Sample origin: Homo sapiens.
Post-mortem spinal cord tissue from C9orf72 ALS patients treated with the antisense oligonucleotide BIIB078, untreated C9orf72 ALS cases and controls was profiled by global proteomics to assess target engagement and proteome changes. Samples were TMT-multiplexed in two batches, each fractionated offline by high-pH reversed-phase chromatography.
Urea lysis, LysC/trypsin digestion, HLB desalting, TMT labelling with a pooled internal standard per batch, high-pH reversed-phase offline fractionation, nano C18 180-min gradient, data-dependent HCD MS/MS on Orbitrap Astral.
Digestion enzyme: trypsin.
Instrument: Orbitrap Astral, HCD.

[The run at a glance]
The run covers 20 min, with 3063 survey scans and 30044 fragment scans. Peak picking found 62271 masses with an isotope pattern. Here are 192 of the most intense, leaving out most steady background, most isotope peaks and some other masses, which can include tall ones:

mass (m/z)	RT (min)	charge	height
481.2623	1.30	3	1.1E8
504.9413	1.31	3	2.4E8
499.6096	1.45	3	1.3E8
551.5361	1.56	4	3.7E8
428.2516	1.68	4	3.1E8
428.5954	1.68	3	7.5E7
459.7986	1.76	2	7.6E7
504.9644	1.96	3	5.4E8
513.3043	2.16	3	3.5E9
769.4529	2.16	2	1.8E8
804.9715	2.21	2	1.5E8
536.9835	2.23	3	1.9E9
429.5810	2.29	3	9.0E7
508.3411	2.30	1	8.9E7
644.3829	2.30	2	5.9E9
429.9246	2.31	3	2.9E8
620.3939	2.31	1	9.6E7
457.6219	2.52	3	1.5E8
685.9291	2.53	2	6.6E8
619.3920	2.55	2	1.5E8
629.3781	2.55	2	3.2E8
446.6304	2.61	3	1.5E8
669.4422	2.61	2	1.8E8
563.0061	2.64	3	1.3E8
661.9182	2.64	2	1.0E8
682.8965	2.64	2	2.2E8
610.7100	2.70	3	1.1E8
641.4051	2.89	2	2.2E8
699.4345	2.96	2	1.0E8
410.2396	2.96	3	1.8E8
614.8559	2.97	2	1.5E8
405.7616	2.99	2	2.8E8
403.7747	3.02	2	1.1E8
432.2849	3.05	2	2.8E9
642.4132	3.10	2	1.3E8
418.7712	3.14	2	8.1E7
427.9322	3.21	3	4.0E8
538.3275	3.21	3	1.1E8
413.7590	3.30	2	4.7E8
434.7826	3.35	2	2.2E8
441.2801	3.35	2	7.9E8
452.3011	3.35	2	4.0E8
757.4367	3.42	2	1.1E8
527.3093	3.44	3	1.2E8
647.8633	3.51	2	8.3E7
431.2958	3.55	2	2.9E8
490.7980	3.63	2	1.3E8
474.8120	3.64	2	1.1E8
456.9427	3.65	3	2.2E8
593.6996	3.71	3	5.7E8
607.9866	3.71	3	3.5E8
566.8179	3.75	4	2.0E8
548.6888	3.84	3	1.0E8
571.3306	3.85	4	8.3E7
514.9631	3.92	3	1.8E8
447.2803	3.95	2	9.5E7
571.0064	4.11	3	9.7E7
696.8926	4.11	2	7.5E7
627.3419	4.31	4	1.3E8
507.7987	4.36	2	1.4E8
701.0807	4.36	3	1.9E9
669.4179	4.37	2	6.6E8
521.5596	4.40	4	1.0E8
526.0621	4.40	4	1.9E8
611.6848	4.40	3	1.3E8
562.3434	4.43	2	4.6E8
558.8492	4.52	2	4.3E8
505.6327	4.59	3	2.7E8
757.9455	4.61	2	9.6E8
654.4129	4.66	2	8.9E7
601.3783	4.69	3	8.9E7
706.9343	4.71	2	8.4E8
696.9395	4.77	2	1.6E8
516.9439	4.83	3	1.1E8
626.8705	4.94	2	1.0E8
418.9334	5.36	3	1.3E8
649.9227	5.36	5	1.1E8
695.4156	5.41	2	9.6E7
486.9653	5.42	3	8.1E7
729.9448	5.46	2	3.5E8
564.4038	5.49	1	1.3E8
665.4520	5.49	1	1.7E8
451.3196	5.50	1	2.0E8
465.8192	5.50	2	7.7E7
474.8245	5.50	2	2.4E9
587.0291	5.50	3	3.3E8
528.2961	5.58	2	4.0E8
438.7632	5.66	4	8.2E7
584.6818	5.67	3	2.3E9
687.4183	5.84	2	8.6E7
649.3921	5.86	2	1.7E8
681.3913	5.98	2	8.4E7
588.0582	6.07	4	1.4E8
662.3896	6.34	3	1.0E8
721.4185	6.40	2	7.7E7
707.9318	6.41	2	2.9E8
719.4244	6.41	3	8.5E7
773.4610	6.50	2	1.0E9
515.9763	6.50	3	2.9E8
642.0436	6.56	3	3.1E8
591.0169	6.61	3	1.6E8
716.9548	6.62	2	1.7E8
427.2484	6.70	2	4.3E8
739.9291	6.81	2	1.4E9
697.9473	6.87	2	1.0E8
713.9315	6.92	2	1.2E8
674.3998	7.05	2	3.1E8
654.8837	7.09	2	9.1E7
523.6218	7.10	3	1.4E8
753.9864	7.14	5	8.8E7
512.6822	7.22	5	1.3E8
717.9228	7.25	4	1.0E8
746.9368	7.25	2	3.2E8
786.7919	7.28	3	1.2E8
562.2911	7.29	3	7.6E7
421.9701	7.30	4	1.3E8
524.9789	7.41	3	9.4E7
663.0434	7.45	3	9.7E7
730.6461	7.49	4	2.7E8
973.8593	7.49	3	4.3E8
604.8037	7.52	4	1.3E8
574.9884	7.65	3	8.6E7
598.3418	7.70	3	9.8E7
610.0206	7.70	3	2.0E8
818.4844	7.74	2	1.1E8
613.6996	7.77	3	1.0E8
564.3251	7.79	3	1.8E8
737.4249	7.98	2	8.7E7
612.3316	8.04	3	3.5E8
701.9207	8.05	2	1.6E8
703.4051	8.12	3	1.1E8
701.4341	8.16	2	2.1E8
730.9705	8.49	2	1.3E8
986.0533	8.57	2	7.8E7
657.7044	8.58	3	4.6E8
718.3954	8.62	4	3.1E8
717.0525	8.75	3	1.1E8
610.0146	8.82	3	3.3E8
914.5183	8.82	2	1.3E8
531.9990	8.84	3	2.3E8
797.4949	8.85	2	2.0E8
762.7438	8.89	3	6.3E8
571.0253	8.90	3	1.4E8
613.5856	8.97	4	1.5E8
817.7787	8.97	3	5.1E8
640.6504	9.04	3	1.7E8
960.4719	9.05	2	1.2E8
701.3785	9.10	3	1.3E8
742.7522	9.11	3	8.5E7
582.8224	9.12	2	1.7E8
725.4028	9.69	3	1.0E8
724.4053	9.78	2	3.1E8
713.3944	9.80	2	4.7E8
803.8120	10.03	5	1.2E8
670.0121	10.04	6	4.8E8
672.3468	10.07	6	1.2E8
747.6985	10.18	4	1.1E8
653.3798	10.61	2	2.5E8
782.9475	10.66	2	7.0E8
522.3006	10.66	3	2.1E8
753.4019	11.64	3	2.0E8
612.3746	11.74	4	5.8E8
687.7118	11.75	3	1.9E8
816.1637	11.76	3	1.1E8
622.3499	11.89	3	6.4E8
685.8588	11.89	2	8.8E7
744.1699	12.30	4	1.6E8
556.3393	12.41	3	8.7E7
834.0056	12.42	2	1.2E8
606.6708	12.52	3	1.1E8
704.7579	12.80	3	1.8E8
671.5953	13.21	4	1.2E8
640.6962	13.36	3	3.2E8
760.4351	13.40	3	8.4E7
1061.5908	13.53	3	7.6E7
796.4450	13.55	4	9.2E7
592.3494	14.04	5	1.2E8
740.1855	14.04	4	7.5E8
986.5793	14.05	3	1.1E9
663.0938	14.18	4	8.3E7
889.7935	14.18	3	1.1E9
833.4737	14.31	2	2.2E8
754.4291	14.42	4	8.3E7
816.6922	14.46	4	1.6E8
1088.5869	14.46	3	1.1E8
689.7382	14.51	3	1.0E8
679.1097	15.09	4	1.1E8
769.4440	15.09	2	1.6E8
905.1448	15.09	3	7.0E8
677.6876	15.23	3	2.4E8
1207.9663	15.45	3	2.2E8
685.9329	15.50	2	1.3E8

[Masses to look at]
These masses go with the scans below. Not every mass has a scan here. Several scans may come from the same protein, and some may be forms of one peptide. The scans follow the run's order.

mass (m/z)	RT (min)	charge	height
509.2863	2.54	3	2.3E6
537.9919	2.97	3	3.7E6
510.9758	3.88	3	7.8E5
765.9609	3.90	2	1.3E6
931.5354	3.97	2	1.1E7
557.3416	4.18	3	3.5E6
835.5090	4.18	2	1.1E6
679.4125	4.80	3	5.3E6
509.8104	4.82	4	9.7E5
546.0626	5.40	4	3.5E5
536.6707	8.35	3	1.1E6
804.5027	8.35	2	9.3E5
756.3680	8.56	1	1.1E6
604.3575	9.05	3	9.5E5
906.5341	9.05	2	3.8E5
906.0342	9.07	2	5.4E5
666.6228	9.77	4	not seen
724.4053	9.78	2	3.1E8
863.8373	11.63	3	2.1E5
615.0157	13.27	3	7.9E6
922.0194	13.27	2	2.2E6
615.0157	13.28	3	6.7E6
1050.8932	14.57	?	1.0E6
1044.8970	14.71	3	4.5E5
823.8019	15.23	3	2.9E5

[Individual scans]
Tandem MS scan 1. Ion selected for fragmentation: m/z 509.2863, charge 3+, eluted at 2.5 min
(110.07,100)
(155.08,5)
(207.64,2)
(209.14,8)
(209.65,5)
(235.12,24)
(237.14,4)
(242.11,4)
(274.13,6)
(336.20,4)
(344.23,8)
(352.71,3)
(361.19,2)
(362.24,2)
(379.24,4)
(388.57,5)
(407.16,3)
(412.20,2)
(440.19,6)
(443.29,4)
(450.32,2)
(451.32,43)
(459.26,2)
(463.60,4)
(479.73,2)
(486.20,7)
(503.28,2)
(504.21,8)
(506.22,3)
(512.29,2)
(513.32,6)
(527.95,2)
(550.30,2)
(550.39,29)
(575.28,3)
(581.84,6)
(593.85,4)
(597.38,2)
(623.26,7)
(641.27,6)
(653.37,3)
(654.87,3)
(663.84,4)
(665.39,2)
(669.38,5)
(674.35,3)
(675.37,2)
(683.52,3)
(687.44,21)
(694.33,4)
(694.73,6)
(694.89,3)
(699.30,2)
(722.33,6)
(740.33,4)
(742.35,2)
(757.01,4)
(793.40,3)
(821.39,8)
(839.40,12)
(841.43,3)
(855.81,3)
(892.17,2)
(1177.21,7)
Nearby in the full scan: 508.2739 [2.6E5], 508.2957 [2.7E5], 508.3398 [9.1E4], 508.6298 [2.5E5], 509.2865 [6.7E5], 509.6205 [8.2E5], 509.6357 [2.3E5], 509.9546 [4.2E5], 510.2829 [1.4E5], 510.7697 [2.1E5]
Labelled peaks: {"y1": 451.32, "y2": 550.39, "y3": 687.44, "y3++": 344.23, "y5++": 443.29, "y10++": 694.89, "y10+++": 463.60, "b2": 235.12, "b6": 641.27, "b7": 740.33, "b8": 839.40, "b3-H2O": 274.13, "b6-H2O": 623.26, "b7-H2O": 722.33, "b8-H2O": 821.39, "b9-H2O++": 479.73, "p-H2O+++": 503.28, "int. PG": 155.08, "int. VH-CO": 209.14, "int. VH": 237.14, "int. PGS": 242.11, "int. VVH": 336.20, "int. PGSFD": 504.21, "imm. H": 110.07}
Leading candidate: HPGSFDVVHVK[+304.2071] (confidence 99%)

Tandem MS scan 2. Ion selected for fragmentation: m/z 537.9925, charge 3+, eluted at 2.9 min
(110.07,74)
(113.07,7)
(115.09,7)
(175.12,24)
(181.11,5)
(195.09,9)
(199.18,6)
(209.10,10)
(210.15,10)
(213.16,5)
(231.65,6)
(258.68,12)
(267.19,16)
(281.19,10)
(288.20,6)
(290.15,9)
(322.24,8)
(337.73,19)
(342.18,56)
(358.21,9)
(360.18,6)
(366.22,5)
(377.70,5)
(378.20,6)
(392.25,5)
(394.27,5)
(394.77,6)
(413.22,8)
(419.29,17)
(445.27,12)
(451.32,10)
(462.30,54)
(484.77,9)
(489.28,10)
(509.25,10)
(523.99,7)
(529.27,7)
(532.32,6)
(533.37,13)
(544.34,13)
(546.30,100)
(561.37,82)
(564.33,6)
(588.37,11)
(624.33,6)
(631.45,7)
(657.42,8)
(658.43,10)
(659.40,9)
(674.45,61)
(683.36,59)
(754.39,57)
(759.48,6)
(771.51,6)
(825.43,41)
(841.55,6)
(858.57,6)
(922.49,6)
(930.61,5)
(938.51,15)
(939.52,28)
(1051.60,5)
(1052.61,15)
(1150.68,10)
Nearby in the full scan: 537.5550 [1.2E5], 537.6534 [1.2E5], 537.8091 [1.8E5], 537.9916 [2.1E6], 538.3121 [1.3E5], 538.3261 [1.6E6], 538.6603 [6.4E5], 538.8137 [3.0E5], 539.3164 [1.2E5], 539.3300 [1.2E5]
Labelled peaks: {"y1": 175.12, "y2": 288.20, "y4": 489.28, "y5": 546.30, "y6": 683.36, "y6++": 342.18, "y7": 754.39, "y7++": 377.70, "y8": 825.43, "y8++": 413.22, "y9": 938.51, "y10": 1051.60, "y11": 1150.68, "b1": 462.30, "b1++": 231.65, "b2": 561.37, "b2++": 281.19, "b3": 674.45, "b3++": 337.73, "b4++": 394.27, "b5": 858.57, "y3-NH3": 358.21, "y5-NH3": 529.27, "b2-NH3": 544.34, "b3-NH3": 657.42, "b5-NH3": 841.55, "a2": 533.37, "p-NH3+++": 532.32, "int. AH-CO": 181.11, "int. HG": 195.09, "int. AH": 209.10, "int. VL": 213.16, "imm. H": 110.07}
Leading candidate: [+304.2071]-R[+0.9840]VLIAAHGNSLR (confidence 90%)

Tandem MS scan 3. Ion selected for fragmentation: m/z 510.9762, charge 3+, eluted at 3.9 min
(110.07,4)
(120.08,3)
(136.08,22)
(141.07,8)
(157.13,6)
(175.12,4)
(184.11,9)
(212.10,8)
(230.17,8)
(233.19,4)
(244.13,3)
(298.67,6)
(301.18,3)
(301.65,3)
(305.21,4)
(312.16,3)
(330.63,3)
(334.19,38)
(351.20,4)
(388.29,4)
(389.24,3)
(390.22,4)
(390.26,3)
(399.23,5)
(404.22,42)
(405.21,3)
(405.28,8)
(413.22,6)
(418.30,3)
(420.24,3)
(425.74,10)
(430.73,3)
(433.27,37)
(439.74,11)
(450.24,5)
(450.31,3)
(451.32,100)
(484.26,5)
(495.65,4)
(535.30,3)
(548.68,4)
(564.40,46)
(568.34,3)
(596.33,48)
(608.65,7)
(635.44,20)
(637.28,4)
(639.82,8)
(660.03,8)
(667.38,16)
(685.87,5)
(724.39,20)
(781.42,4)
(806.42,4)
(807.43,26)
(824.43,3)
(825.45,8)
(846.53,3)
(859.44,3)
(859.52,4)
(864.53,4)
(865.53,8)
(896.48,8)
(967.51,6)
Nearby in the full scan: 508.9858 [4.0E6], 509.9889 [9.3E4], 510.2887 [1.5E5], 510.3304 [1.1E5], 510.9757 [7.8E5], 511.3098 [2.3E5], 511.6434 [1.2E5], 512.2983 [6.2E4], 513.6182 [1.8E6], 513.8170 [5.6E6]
Labelled peaks: {"y1": 451.32, "y2": 564.40, "y3": 635.44, "b1": 433.27, "b2": 596.33, "b3": 667.38, "b4": 724.39, "b5": 825.45, "b6": 896.48, "b7": 967.51, "y6-H2O": 846.53, "b5-H2O": 807.43, "a1": 405.28, "a2": 568.34, "int. TAA": 244.13, "imm. Y": 136.08, "cleaved tag": 305.21}
Leading candidate: [+304.2071]-QYAGTAALK[+304.2071] (confidence 99%)

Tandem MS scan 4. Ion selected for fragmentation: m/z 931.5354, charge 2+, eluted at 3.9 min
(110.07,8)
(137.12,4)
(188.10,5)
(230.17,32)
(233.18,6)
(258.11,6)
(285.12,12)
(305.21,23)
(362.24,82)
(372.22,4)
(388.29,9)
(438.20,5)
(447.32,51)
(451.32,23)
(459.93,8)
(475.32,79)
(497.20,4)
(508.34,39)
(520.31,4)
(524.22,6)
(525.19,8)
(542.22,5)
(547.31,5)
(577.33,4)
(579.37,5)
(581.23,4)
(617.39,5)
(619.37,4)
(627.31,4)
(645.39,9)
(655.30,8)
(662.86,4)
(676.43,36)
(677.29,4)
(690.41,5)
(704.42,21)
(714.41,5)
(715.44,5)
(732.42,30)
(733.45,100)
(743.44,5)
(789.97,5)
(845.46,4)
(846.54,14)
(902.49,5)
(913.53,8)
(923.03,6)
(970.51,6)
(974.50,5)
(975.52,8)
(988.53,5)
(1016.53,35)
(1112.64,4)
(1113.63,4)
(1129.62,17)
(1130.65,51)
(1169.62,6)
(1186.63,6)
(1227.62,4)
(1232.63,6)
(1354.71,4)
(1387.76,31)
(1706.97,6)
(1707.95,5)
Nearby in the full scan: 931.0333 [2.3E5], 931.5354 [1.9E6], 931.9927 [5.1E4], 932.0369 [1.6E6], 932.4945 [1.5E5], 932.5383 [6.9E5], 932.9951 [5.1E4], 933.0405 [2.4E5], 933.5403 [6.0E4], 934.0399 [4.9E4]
Labelled peaks: {"y1": 451.32, "y2": 508.34, "y3": 579.37, "y4": 676.43, "y5": 733.45, "y6": 846.54, "y9": 1130.65, "b1": 362.24, "b2": 475.32, "b4": 645.39, "b5": 732.42, "b6": 845.46, "b7": 902.49, "b8": 1016.53, "b9": 1129.62, "b10": 1186.63, "b12": 1354.71, "y9-NH3": 1113.63, "b5-H2O": 714.41, "b10-NH3": 1169.62, "a2": 447.32, "a4": 617.39, "a5": 704.42, "a8": 988.53, "p-NH3++": 923.03, "int. P[+15.9949]GS": 258.11, "int. P[+15.9949]GN": 285.12, "int. P[+15.9949]GSP[+15.9949]GN": 542.22, "cleaved tag": 305.21}
Leading candidate: [+304.2071]-GLP[+15.9949]GSP[+15.9949]GNIGPAGK[+304.2071] (confidence 75%)

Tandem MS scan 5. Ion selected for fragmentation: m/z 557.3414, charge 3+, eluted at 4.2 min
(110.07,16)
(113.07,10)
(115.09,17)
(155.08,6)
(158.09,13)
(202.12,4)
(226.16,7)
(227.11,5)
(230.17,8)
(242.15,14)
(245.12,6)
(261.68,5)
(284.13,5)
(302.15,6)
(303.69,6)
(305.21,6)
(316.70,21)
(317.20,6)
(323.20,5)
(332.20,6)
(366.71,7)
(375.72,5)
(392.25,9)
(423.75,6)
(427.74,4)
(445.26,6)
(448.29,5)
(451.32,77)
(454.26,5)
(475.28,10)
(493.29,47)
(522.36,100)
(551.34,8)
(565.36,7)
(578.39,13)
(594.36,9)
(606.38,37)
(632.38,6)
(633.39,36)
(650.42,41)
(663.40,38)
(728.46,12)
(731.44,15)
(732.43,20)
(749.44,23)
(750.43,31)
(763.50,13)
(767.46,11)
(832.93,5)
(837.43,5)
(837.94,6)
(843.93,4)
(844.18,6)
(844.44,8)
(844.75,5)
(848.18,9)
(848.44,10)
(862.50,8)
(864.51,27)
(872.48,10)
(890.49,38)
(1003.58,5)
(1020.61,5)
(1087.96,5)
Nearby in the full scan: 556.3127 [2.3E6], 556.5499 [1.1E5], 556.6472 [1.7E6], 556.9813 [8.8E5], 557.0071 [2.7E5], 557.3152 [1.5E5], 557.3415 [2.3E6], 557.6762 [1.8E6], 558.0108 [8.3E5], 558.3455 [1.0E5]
Labelled peaks: {"y1": 451.32, "y2": 522.36, "y2++": 261.68, "y3": 650.42, "y4": 763.50, "b1": 392.25, "b2": 493.29, "b3": 606.38, "b4": 663.40, "b5": 750.43, "b6++": 454.26, "b7": 1020.61, "y3-NH3": 633.39, "y3-NH3++": 317.20, "b2-H2O": 475.28, "b5-H2O": 732.43, "b6-NH3": 890.49, "b6-H2O++": 445.26, "b7-NH3": 1003.58, "a3": 578.39, "p-H2O+++": 551.34, "int. SR[+0.9840]-H2O": 227.11, "int. LQ": 242.15, "int. SR[+0.9840]": 245.12, "int. GSR[+0.9840]-H2O": 284.13, "int. GSR[+0.9840]": 302.15, "cleaved tag": 305.21}
Leading candidate: [+304.2071]-STIGSR[+0.9840]LQAK[+304.2071] (confidence 90%)

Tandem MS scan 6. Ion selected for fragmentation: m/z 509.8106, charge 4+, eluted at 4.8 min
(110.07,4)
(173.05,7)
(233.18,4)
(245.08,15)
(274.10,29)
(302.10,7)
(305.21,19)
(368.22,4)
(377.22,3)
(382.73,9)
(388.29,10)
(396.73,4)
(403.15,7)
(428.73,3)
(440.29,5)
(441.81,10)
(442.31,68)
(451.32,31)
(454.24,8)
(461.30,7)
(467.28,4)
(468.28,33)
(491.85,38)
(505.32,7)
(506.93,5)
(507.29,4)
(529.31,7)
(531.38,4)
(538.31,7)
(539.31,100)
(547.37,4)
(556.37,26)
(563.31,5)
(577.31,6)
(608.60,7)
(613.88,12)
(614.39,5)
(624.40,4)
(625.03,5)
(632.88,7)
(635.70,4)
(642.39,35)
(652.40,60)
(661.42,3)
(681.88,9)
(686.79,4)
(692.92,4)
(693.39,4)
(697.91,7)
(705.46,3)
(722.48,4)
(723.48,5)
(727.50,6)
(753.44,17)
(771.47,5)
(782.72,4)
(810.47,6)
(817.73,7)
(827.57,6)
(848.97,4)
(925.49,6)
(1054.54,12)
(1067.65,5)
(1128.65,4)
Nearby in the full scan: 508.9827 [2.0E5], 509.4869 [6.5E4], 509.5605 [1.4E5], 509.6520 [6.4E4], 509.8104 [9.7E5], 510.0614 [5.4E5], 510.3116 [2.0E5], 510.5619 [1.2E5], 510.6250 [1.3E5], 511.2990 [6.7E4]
Labelled peaks: {"y1": 451.32, "y2++": 442.31, "y3++": 491.85, "y4++": 556.37, "y5++": 613.88, "y6++": 642.39, "y7++": 692.92, "b1": 468.28, "b2": 539.31, "b3": 652.40, "b4": 753.44, "b5": 810.47, "b6": 925.49, "b7": 1054.54, "a1": 440.29, "a3": 624.40, "int. GD": 173.05, "int. DE": 245.08, "int. TGD": 274.10, "int. GDE": 302.10, "int. TGDE": 403.15, "cleaved tag": 305.21}
Leading candidate: [+304.2071]-YALTGDEVK[+304.2071]K[+304.2071] (confidence 99%)

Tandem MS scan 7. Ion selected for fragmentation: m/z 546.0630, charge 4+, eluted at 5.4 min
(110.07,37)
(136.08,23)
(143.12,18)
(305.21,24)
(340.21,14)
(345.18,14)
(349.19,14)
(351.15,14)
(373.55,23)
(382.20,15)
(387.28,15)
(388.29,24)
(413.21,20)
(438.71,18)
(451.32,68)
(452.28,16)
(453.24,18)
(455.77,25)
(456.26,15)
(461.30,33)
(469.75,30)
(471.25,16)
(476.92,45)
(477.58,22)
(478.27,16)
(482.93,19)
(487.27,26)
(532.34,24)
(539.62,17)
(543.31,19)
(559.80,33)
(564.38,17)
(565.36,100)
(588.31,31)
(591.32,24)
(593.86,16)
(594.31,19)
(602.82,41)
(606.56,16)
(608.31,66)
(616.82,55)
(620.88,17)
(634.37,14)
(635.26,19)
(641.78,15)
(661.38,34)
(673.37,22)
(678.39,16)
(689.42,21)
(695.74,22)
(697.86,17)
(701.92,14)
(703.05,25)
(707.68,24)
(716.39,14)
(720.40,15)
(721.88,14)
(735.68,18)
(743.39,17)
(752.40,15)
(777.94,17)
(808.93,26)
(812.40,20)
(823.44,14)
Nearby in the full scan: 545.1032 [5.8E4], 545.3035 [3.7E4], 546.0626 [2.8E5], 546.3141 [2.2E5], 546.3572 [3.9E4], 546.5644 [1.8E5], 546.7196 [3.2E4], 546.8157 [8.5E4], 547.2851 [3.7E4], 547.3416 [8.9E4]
Labelled peaks: {"y1": 451.32, "y2": 565.36, "b2": 532.34, "b3": 661.38, "b5++": 478.27, "b6++": 559.80, "b7++": 588.31, "b8++": 616.82, "b9++": 673.37, "b10+++": 482.93, "b11++": 752.40, "b12++": 808.93, "b12+++": 539.62, "b5-NH3++": 469.75, "b8-NH3++": 608.31, "b11-H2O++": 743.39, "imm. H": 110.07, "imm. Y": 136.08, "cleaved tag": 305.21}
Leading candidate: [+304.2071]-LNER[+0.9840]HYGGLTGLNK[+304.2071] (confidence 30%); else [+304.2071]-LN[+0.9840]ERHYGGLTGLNK[+304.2071] (confidence 15%)
The site of the modification is ambiguous.

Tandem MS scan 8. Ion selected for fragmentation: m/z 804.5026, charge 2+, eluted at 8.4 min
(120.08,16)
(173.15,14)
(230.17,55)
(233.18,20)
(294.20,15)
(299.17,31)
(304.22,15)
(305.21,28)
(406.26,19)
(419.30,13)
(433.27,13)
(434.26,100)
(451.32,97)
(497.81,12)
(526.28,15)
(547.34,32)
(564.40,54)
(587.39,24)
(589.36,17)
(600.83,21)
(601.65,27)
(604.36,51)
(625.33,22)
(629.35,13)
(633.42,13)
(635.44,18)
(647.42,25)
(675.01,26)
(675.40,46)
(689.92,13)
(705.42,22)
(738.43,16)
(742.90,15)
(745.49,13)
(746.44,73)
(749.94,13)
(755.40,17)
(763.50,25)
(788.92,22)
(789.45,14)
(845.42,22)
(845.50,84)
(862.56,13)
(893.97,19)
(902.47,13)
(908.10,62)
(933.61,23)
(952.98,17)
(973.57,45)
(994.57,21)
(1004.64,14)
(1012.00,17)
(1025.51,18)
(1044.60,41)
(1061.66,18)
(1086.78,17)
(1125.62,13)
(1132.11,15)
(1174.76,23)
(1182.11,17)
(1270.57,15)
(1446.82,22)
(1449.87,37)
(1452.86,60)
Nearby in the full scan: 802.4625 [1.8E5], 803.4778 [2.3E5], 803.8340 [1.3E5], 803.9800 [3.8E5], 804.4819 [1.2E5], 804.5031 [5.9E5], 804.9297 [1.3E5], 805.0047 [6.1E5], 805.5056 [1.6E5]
Labelled peaks: {"y1": 451.32, "y2": 564.40, "y3": 635.44, "y4": 763.50, "y5": 862.56, "y6": 933.61, "y7": 1004.64, "y8": 1061.66, "b1": 434.26, "b2": 547.34, "b3": 604.36, "b4": 675.40, "b5": 746.44, "b6": 845.50, "b7": 973.57, "b8": 1044.60, "a1": 406.26, "int. AVQ": 299.17, "cleaved tag": 305.21}
Leading candidate: [+304.2071]-EIGAAVQALK[+304.2071] (confidence 99%)

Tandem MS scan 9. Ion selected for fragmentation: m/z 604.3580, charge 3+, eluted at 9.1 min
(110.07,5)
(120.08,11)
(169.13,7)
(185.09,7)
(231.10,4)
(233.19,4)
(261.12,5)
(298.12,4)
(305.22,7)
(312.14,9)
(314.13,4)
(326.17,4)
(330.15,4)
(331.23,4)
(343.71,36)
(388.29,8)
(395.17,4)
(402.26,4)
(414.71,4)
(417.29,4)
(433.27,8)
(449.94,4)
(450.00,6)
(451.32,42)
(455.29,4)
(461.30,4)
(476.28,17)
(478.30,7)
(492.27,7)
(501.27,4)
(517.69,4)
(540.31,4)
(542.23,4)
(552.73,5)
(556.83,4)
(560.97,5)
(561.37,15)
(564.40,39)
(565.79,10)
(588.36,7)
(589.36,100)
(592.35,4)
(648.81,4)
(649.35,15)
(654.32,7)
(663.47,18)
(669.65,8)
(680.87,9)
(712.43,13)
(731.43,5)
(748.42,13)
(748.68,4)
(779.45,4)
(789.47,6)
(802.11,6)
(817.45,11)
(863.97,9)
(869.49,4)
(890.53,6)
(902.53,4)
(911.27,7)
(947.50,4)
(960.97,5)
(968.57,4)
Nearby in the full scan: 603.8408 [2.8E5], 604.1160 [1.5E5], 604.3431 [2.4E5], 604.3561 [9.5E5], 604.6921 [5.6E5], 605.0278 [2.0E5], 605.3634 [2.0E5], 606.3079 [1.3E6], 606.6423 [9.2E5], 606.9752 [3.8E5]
Labelled peaks: {"y1": 451.32, "y2": 564.40, "y3": 663.47, "b3": 476.28, "b4": 589.36, "b6": 817.45, "a4": 561.37, "int. PMT-H2O": 312.14, "int. PMT": 330.15}
Leading candidate: [+304.2071]-GGGLPMTTEVLK[+304.2071] (confidence 99%)

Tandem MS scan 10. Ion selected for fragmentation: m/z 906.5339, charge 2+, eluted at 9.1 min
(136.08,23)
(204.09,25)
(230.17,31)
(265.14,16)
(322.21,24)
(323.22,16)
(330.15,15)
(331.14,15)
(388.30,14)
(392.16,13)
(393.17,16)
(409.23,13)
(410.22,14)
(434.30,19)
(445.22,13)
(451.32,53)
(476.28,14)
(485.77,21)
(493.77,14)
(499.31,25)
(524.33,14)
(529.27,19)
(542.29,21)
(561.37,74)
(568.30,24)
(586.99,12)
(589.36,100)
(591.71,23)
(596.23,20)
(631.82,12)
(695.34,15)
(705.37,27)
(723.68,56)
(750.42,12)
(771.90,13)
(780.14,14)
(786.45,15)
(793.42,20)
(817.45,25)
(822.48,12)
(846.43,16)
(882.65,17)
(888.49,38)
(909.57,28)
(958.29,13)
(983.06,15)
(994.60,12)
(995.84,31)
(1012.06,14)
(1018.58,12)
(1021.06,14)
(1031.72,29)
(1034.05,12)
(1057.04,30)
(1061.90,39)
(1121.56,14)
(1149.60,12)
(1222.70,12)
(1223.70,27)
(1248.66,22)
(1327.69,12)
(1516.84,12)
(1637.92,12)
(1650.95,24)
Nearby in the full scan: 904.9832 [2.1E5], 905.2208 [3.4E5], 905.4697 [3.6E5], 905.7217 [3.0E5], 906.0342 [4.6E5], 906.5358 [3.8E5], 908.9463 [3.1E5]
Labelled peaks: {"y1": 451.32, "y6": 994.60, "y8": 1222.70, "b3": 476.28, "b4": 589.36, "b6": 817.45, "y1-NH3": 434.30, "a4": 561.37, "y8 M+1": 1223.70}
Leading candidate: [+304.2071]-GGGLPMTTEVLK[+304.2071] picked at isotope +1 (confidence 50%)

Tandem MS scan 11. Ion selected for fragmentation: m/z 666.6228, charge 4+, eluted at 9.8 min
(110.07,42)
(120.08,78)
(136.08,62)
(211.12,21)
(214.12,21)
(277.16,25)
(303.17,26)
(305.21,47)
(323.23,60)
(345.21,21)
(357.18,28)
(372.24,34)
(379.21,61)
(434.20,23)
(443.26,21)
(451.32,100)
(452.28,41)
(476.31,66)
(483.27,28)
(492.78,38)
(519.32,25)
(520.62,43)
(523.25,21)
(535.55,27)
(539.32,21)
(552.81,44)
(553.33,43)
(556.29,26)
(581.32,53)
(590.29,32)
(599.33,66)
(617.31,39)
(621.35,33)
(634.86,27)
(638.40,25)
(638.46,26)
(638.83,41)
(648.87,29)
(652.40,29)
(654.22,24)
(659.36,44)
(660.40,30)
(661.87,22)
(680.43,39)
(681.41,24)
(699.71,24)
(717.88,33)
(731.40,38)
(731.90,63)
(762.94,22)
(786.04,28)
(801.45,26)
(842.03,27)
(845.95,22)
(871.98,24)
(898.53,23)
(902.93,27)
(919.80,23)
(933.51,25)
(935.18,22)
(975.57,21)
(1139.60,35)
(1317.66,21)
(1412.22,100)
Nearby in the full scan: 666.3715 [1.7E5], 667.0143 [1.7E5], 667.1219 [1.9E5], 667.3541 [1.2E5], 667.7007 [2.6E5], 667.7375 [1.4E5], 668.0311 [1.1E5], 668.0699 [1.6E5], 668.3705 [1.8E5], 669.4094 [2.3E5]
Labelled peaks: {"y1": 451.32, "y4": 680.43, "b4++": 379.21, "b6++": 492.78, "b8++": 599.33, "b9++": 648.87, "imm. H": 110.07, "cleaved tag": 305.21}
Leading candidate: [+304.2071]-HSVEVQVNVMSENILTGAK[+304.2071] (confidence 90%)

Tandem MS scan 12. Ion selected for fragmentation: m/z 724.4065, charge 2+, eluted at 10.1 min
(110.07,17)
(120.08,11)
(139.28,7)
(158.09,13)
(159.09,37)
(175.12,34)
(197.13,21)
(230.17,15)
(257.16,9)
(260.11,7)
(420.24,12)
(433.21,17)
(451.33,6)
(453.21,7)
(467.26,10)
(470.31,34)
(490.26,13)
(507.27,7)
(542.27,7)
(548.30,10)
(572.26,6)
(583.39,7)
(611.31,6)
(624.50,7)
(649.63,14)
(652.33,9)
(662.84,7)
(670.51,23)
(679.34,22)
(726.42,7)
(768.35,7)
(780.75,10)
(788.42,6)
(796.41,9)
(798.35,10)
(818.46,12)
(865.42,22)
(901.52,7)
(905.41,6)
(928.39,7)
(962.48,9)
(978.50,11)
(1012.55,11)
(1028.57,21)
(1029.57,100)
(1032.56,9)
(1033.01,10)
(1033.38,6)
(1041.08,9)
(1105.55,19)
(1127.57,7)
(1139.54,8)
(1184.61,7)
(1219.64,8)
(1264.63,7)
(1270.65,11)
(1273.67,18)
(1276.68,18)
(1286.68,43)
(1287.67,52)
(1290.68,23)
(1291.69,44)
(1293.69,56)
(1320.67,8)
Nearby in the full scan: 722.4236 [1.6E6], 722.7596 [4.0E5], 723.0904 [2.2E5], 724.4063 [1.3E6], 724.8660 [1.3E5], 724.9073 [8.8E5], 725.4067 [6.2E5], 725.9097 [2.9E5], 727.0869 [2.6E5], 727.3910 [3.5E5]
Labelled peaks: {"y1": 175.12, "y4": 470.31, "y5": 583.39, "y8": 1028.57, "b1": 420.24, "b2": 548.30, "b3": 679.34, "b4": 865.42, "b5": 978.50, "y1-NH3": 158.09, "y2-NH3": 257.16, "imm. W": 159.09}
Leading candidate: [+304.2071]-DQMWLPVVR (confidence 99%)

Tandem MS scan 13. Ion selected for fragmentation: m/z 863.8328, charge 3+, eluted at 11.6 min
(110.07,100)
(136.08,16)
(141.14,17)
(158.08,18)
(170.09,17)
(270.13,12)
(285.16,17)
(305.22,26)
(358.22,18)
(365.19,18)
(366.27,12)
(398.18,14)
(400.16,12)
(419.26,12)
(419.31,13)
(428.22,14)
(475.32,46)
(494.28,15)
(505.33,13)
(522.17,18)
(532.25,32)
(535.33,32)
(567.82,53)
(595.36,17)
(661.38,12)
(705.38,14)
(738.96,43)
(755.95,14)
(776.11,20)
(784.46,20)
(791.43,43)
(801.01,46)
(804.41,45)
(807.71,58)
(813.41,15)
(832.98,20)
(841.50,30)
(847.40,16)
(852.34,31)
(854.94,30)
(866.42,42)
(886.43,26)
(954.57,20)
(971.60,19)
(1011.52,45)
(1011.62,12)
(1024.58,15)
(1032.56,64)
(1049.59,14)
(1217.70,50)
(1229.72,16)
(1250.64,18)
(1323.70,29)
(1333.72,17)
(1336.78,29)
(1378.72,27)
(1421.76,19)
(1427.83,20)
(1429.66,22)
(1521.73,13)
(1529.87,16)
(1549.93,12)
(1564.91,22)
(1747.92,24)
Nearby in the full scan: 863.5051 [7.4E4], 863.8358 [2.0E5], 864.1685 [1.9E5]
Labelled peaks: no assignments
Leading candidate: no reliable match

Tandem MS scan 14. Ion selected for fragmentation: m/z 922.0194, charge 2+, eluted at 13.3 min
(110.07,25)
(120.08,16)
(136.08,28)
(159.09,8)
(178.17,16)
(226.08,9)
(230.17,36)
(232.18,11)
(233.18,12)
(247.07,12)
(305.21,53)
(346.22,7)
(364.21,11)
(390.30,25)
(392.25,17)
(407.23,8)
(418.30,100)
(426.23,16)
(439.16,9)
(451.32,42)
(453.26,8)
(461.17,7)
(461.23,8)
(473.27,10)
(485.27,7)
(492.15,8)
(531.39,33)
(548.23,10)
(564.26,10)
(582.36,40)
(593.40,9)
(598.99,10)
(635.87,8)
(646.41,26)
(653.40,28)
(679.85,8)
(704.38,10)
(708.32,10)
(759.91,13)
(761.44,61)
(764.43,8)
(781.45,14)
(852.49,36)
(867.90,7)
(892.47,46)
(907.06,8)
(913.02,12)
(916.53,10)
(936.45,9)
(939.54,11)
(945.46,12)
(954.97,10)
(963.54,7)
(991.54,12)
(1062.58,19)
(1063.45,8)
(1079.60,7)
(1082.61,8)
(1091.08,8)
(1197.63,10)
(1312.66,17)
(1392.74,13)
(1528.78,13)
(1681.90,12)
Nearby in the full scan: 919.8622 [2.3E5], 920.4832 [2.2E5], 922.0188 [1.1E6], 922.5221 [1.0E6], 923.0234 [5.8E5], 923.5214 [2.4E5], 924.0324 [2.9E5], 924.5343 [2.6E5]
Labelled peaks: {"y1": 451.32, "y2": 582.36, "y3": 653.40, "y4": 781.45, "y5": 852.49, "y7": 1082.61, "y8": 1197.63, "y9": 1312.66, "b1": 418.30, "b2": 531.39, "b3": 646.41, "b4": 761.44, "b5": 892.47, "b6": 991.54, "b7": 1062.58, "b10": 1392.74, "y4-NH3": 764.43, "a1": 390.30, "p-H2O++": 913.02, "int. DM": 247.07, "int. DDMV": 461.17, "cleaved tag": 305.21}
Leading candidate: [+304.2071]-LIDDMVAQAMK[+304.2071] (confidence 99%)

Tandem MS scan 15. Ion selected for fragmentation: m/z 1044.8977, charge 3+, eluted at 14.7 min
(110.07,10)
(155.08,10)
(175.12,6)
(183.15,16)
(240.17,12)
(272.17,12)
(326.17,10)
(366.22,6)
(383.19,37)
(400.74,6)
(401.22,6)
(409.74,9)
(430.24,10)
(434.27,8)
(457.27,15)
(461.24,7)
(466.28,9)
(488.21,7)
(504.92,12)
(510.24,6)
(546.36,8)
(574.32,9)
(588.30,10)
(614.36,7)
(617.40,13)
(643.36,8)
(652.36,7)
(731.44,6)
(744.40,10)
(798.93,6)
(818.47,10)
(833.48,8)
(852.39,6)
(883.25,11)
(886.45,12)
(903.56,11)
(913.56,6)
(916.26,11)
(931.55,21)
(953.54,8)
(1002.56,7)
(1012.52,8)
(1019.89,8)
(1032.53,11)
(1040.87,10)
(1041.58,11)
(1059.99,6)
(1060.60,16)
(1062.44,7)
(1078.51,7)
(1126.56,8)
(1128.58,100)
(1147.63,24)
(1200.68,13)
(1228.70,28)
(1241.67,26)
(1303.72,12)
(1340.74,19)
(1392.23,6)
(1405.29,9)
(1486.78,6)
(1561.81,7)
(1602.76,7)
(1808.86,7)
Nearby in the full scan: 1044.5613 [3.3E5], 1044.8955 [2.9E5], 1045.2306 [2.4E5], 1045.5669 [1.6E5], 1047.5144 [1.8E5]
Labelled peaks: {"y1": 175.12, "y2": 272.17, "y4": 430.24, "y6": 614.36, "y11": 1128.58, "y12": 1241.67, "y13": 1340.74, "b2": 546.36, "b3": 617.40, "b4": 731.44, "b5": 818.47, "b6": 931.55, "b7": 1060.60, "b8": 1147.63, "b10": 1303.72, "y14-NH3": 1486.78, "b9-H2O": 1228.70, "a6": 903.56, "int. GP": 155.08, "int. PID": 326.17, "int. GPID": 383.19, "int. PIDYV": 588.30}
Leading candidate: [+304.2071]-QLANSLESVGPIDYVLPSC[+57.0215]GIIASAPR picked at isotope +1 (confidence 98%)

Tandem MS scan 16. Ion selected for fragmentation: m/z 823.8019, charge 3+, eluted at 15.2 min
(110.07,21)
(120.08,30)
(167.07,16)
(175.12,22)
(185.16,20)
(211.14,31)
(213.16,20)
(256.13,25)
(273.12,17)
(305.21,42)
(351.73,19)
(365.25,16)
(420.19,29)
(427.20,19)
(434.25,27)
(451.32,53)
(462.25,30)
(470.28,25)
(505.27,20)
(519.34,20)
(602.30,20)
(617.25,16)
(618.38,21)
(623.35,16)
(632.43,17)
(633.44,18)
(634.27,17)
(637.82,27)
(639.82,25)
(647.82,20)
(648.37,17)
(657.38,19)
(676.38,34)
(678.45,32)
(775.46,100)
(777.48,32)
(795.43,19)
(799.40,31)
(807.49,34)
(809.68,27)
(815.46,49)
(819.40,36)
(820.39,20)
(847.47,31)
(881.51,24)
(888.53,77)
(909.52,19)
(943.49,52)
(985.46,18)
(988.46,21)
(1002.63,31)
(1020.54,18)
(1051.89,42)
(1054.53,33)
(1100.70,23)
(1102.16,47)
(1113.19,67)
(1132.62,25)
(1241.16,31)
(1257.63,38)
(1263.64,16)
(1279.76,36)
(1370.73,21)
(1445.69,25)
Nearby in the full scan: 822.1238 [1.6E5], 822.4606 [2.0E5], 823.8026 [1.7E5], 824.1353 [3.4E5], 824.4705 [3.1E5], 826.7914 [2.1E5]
Labelled peaks: {"y1": 175.12, "y5": 634.27, "y8": 943.49, "b1": 434.25, "b3": 676.38, "b4": 775.46, "b5": 888.53, "b7": 1100.70, "y2-NH3": 273.12, "y5-NH3": 617.25, "y9-NH3": 1054.53, "cleaved tag": 305.21}
Leading candidate: [+304.2071]-EELVLLVLGQQPVISQEDR (confidence 90%)

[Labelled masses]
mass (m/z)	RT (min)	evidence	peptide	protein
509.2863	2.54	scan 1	HPGSFDVVHVK[+304.2071]	RPS4X (or a close relative)
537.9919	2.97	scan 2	[+304.2071]-R[+0.9840]VLIAAHGNSLR	PGAM1 (or a close relative)
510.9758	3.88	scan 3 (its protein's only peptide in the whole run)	[+304.2071]-QYAGTAALK[+304.2071]	INPP5F (rests on one peptide)
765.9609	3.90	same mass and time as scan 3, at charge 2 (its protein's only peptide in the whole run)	[+304.2071]-QYAGTAALK[+304.2071]	INPP5F (rests on one peptide)
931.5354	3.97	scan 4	[+304.2071]-GLP[+15.9949]GSP[+15.9949]GNIGPAGK[+304.2071] (uncertain)	COL1A2, if the peptide is right
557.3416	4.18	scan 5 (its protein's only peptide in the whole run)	[+304.2071]-STIGSR[+0.9840]LQAK[+304.2071]	DNAJC6 (rests on one peptide)
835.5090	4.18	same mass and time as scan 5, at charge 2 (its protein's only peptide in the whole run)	[+304.2071]-STIGSR[+0.9840]LQAK[+304.2071]	DNAJC6 (rests on one peptide)
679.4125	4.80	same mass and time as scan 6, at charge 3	[+304.2071]-YALTGDEVK[+304.2071]K[+304.2071]	RPS4X (or a close relative)
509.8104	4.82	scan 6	[+304.2071]-YALTGDEVK[+304.2071]K[+304.2071]	RPS4X (or a close relative)
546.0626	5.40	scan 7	[+304.2071]-LNER[+0.9840]HYGGLTGLNK[+304.2071] (only a guess)	PGAM1 (or a close relative), if the peptide is right
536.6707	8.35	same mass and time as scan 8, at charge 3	[+304.2071]-EIGAAVQALK[+304.2071]	PLEKHA2
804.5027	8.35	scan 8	[+304.2071]-EIGAAVQALK[+304.2071]	PLEKHA2
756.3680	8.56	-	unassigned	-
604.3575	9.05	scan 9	[+304.2071]-GGGLPMTTEVLK[+304.2071]	PLEKHA2
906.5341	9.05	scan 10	[+304.2071]-GGGLPMTTEVLK[+304.2071] picked at isotope +1 (only a guess)	PLEKHA2, if the peptide is right
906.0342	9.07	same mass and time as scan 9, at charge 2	[+304.2071]-GGGLPMTTEVLK[+304.2071]	PLEKHA2
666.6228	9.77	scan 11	[+304.2071]-HSVEVQVNVMSENILTGAK[+304.2071]	ACOT7
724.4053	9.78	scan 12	[+304.2071]-DQMWLPVVR	PGAM1 (or a close relative)
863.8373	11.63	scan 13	unassigned	-
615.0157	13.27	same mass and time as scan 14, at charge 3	[+304.2071]-LIDDMVAQAMK[+304.2071]	IDH1
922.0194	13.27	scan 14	[+304.2071]-LIDDMVAQAMK[+304.2071]	IDH1
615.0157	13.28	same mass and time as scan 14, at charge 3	[+304.2071]-LIDDMVAQAMK[+304.2071]	IDH1
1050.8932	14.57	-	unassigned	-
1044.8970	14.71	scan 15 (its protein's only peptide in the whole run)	[+304.2071]-QLANSLESVGPIDYVLPSC[+57.0215]GIIASAPR picked at isotope +1	INPP5F (rests on one peptide)
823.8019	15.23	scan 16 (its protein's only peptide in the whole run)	[+304.2071]-EELVLLVLGQQPVISQEDR	RFFL (rests on one peptide)

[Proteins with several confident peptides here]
- Scans 1 and 6: 2 peptides of Small ribosomal subunit protein eS4, X isoform (RPS4X, P62701). These scans cover residues 54-63 and 201-211 of its 263 residues. Each could also come from a close relative.
- Scans 2 and 12: 2 peptides of Phosphoglycerate mutase 1 (PGAM1, P18669). These scans cover residues 75-83 and 180-191 of its 254 residues. Each could also come from a close relative. Scan 7 may belong here too.
- Scans 3 and 15: 2 peptides of Phosphatidylinositide phosphatase SAC2 (INPP5F, Q9Y2H2). These scans cover residues 515-523 and 874-900 of its 1132 residues.
- Scans 8 and 9: 2 peptides of Pleckstrin homology domain-containing family A member 2 (PLEKHA2, Q9HB19). These scans cover residues 119-130 and 292-301 of its 425 residues. Scan 10 may belong here too.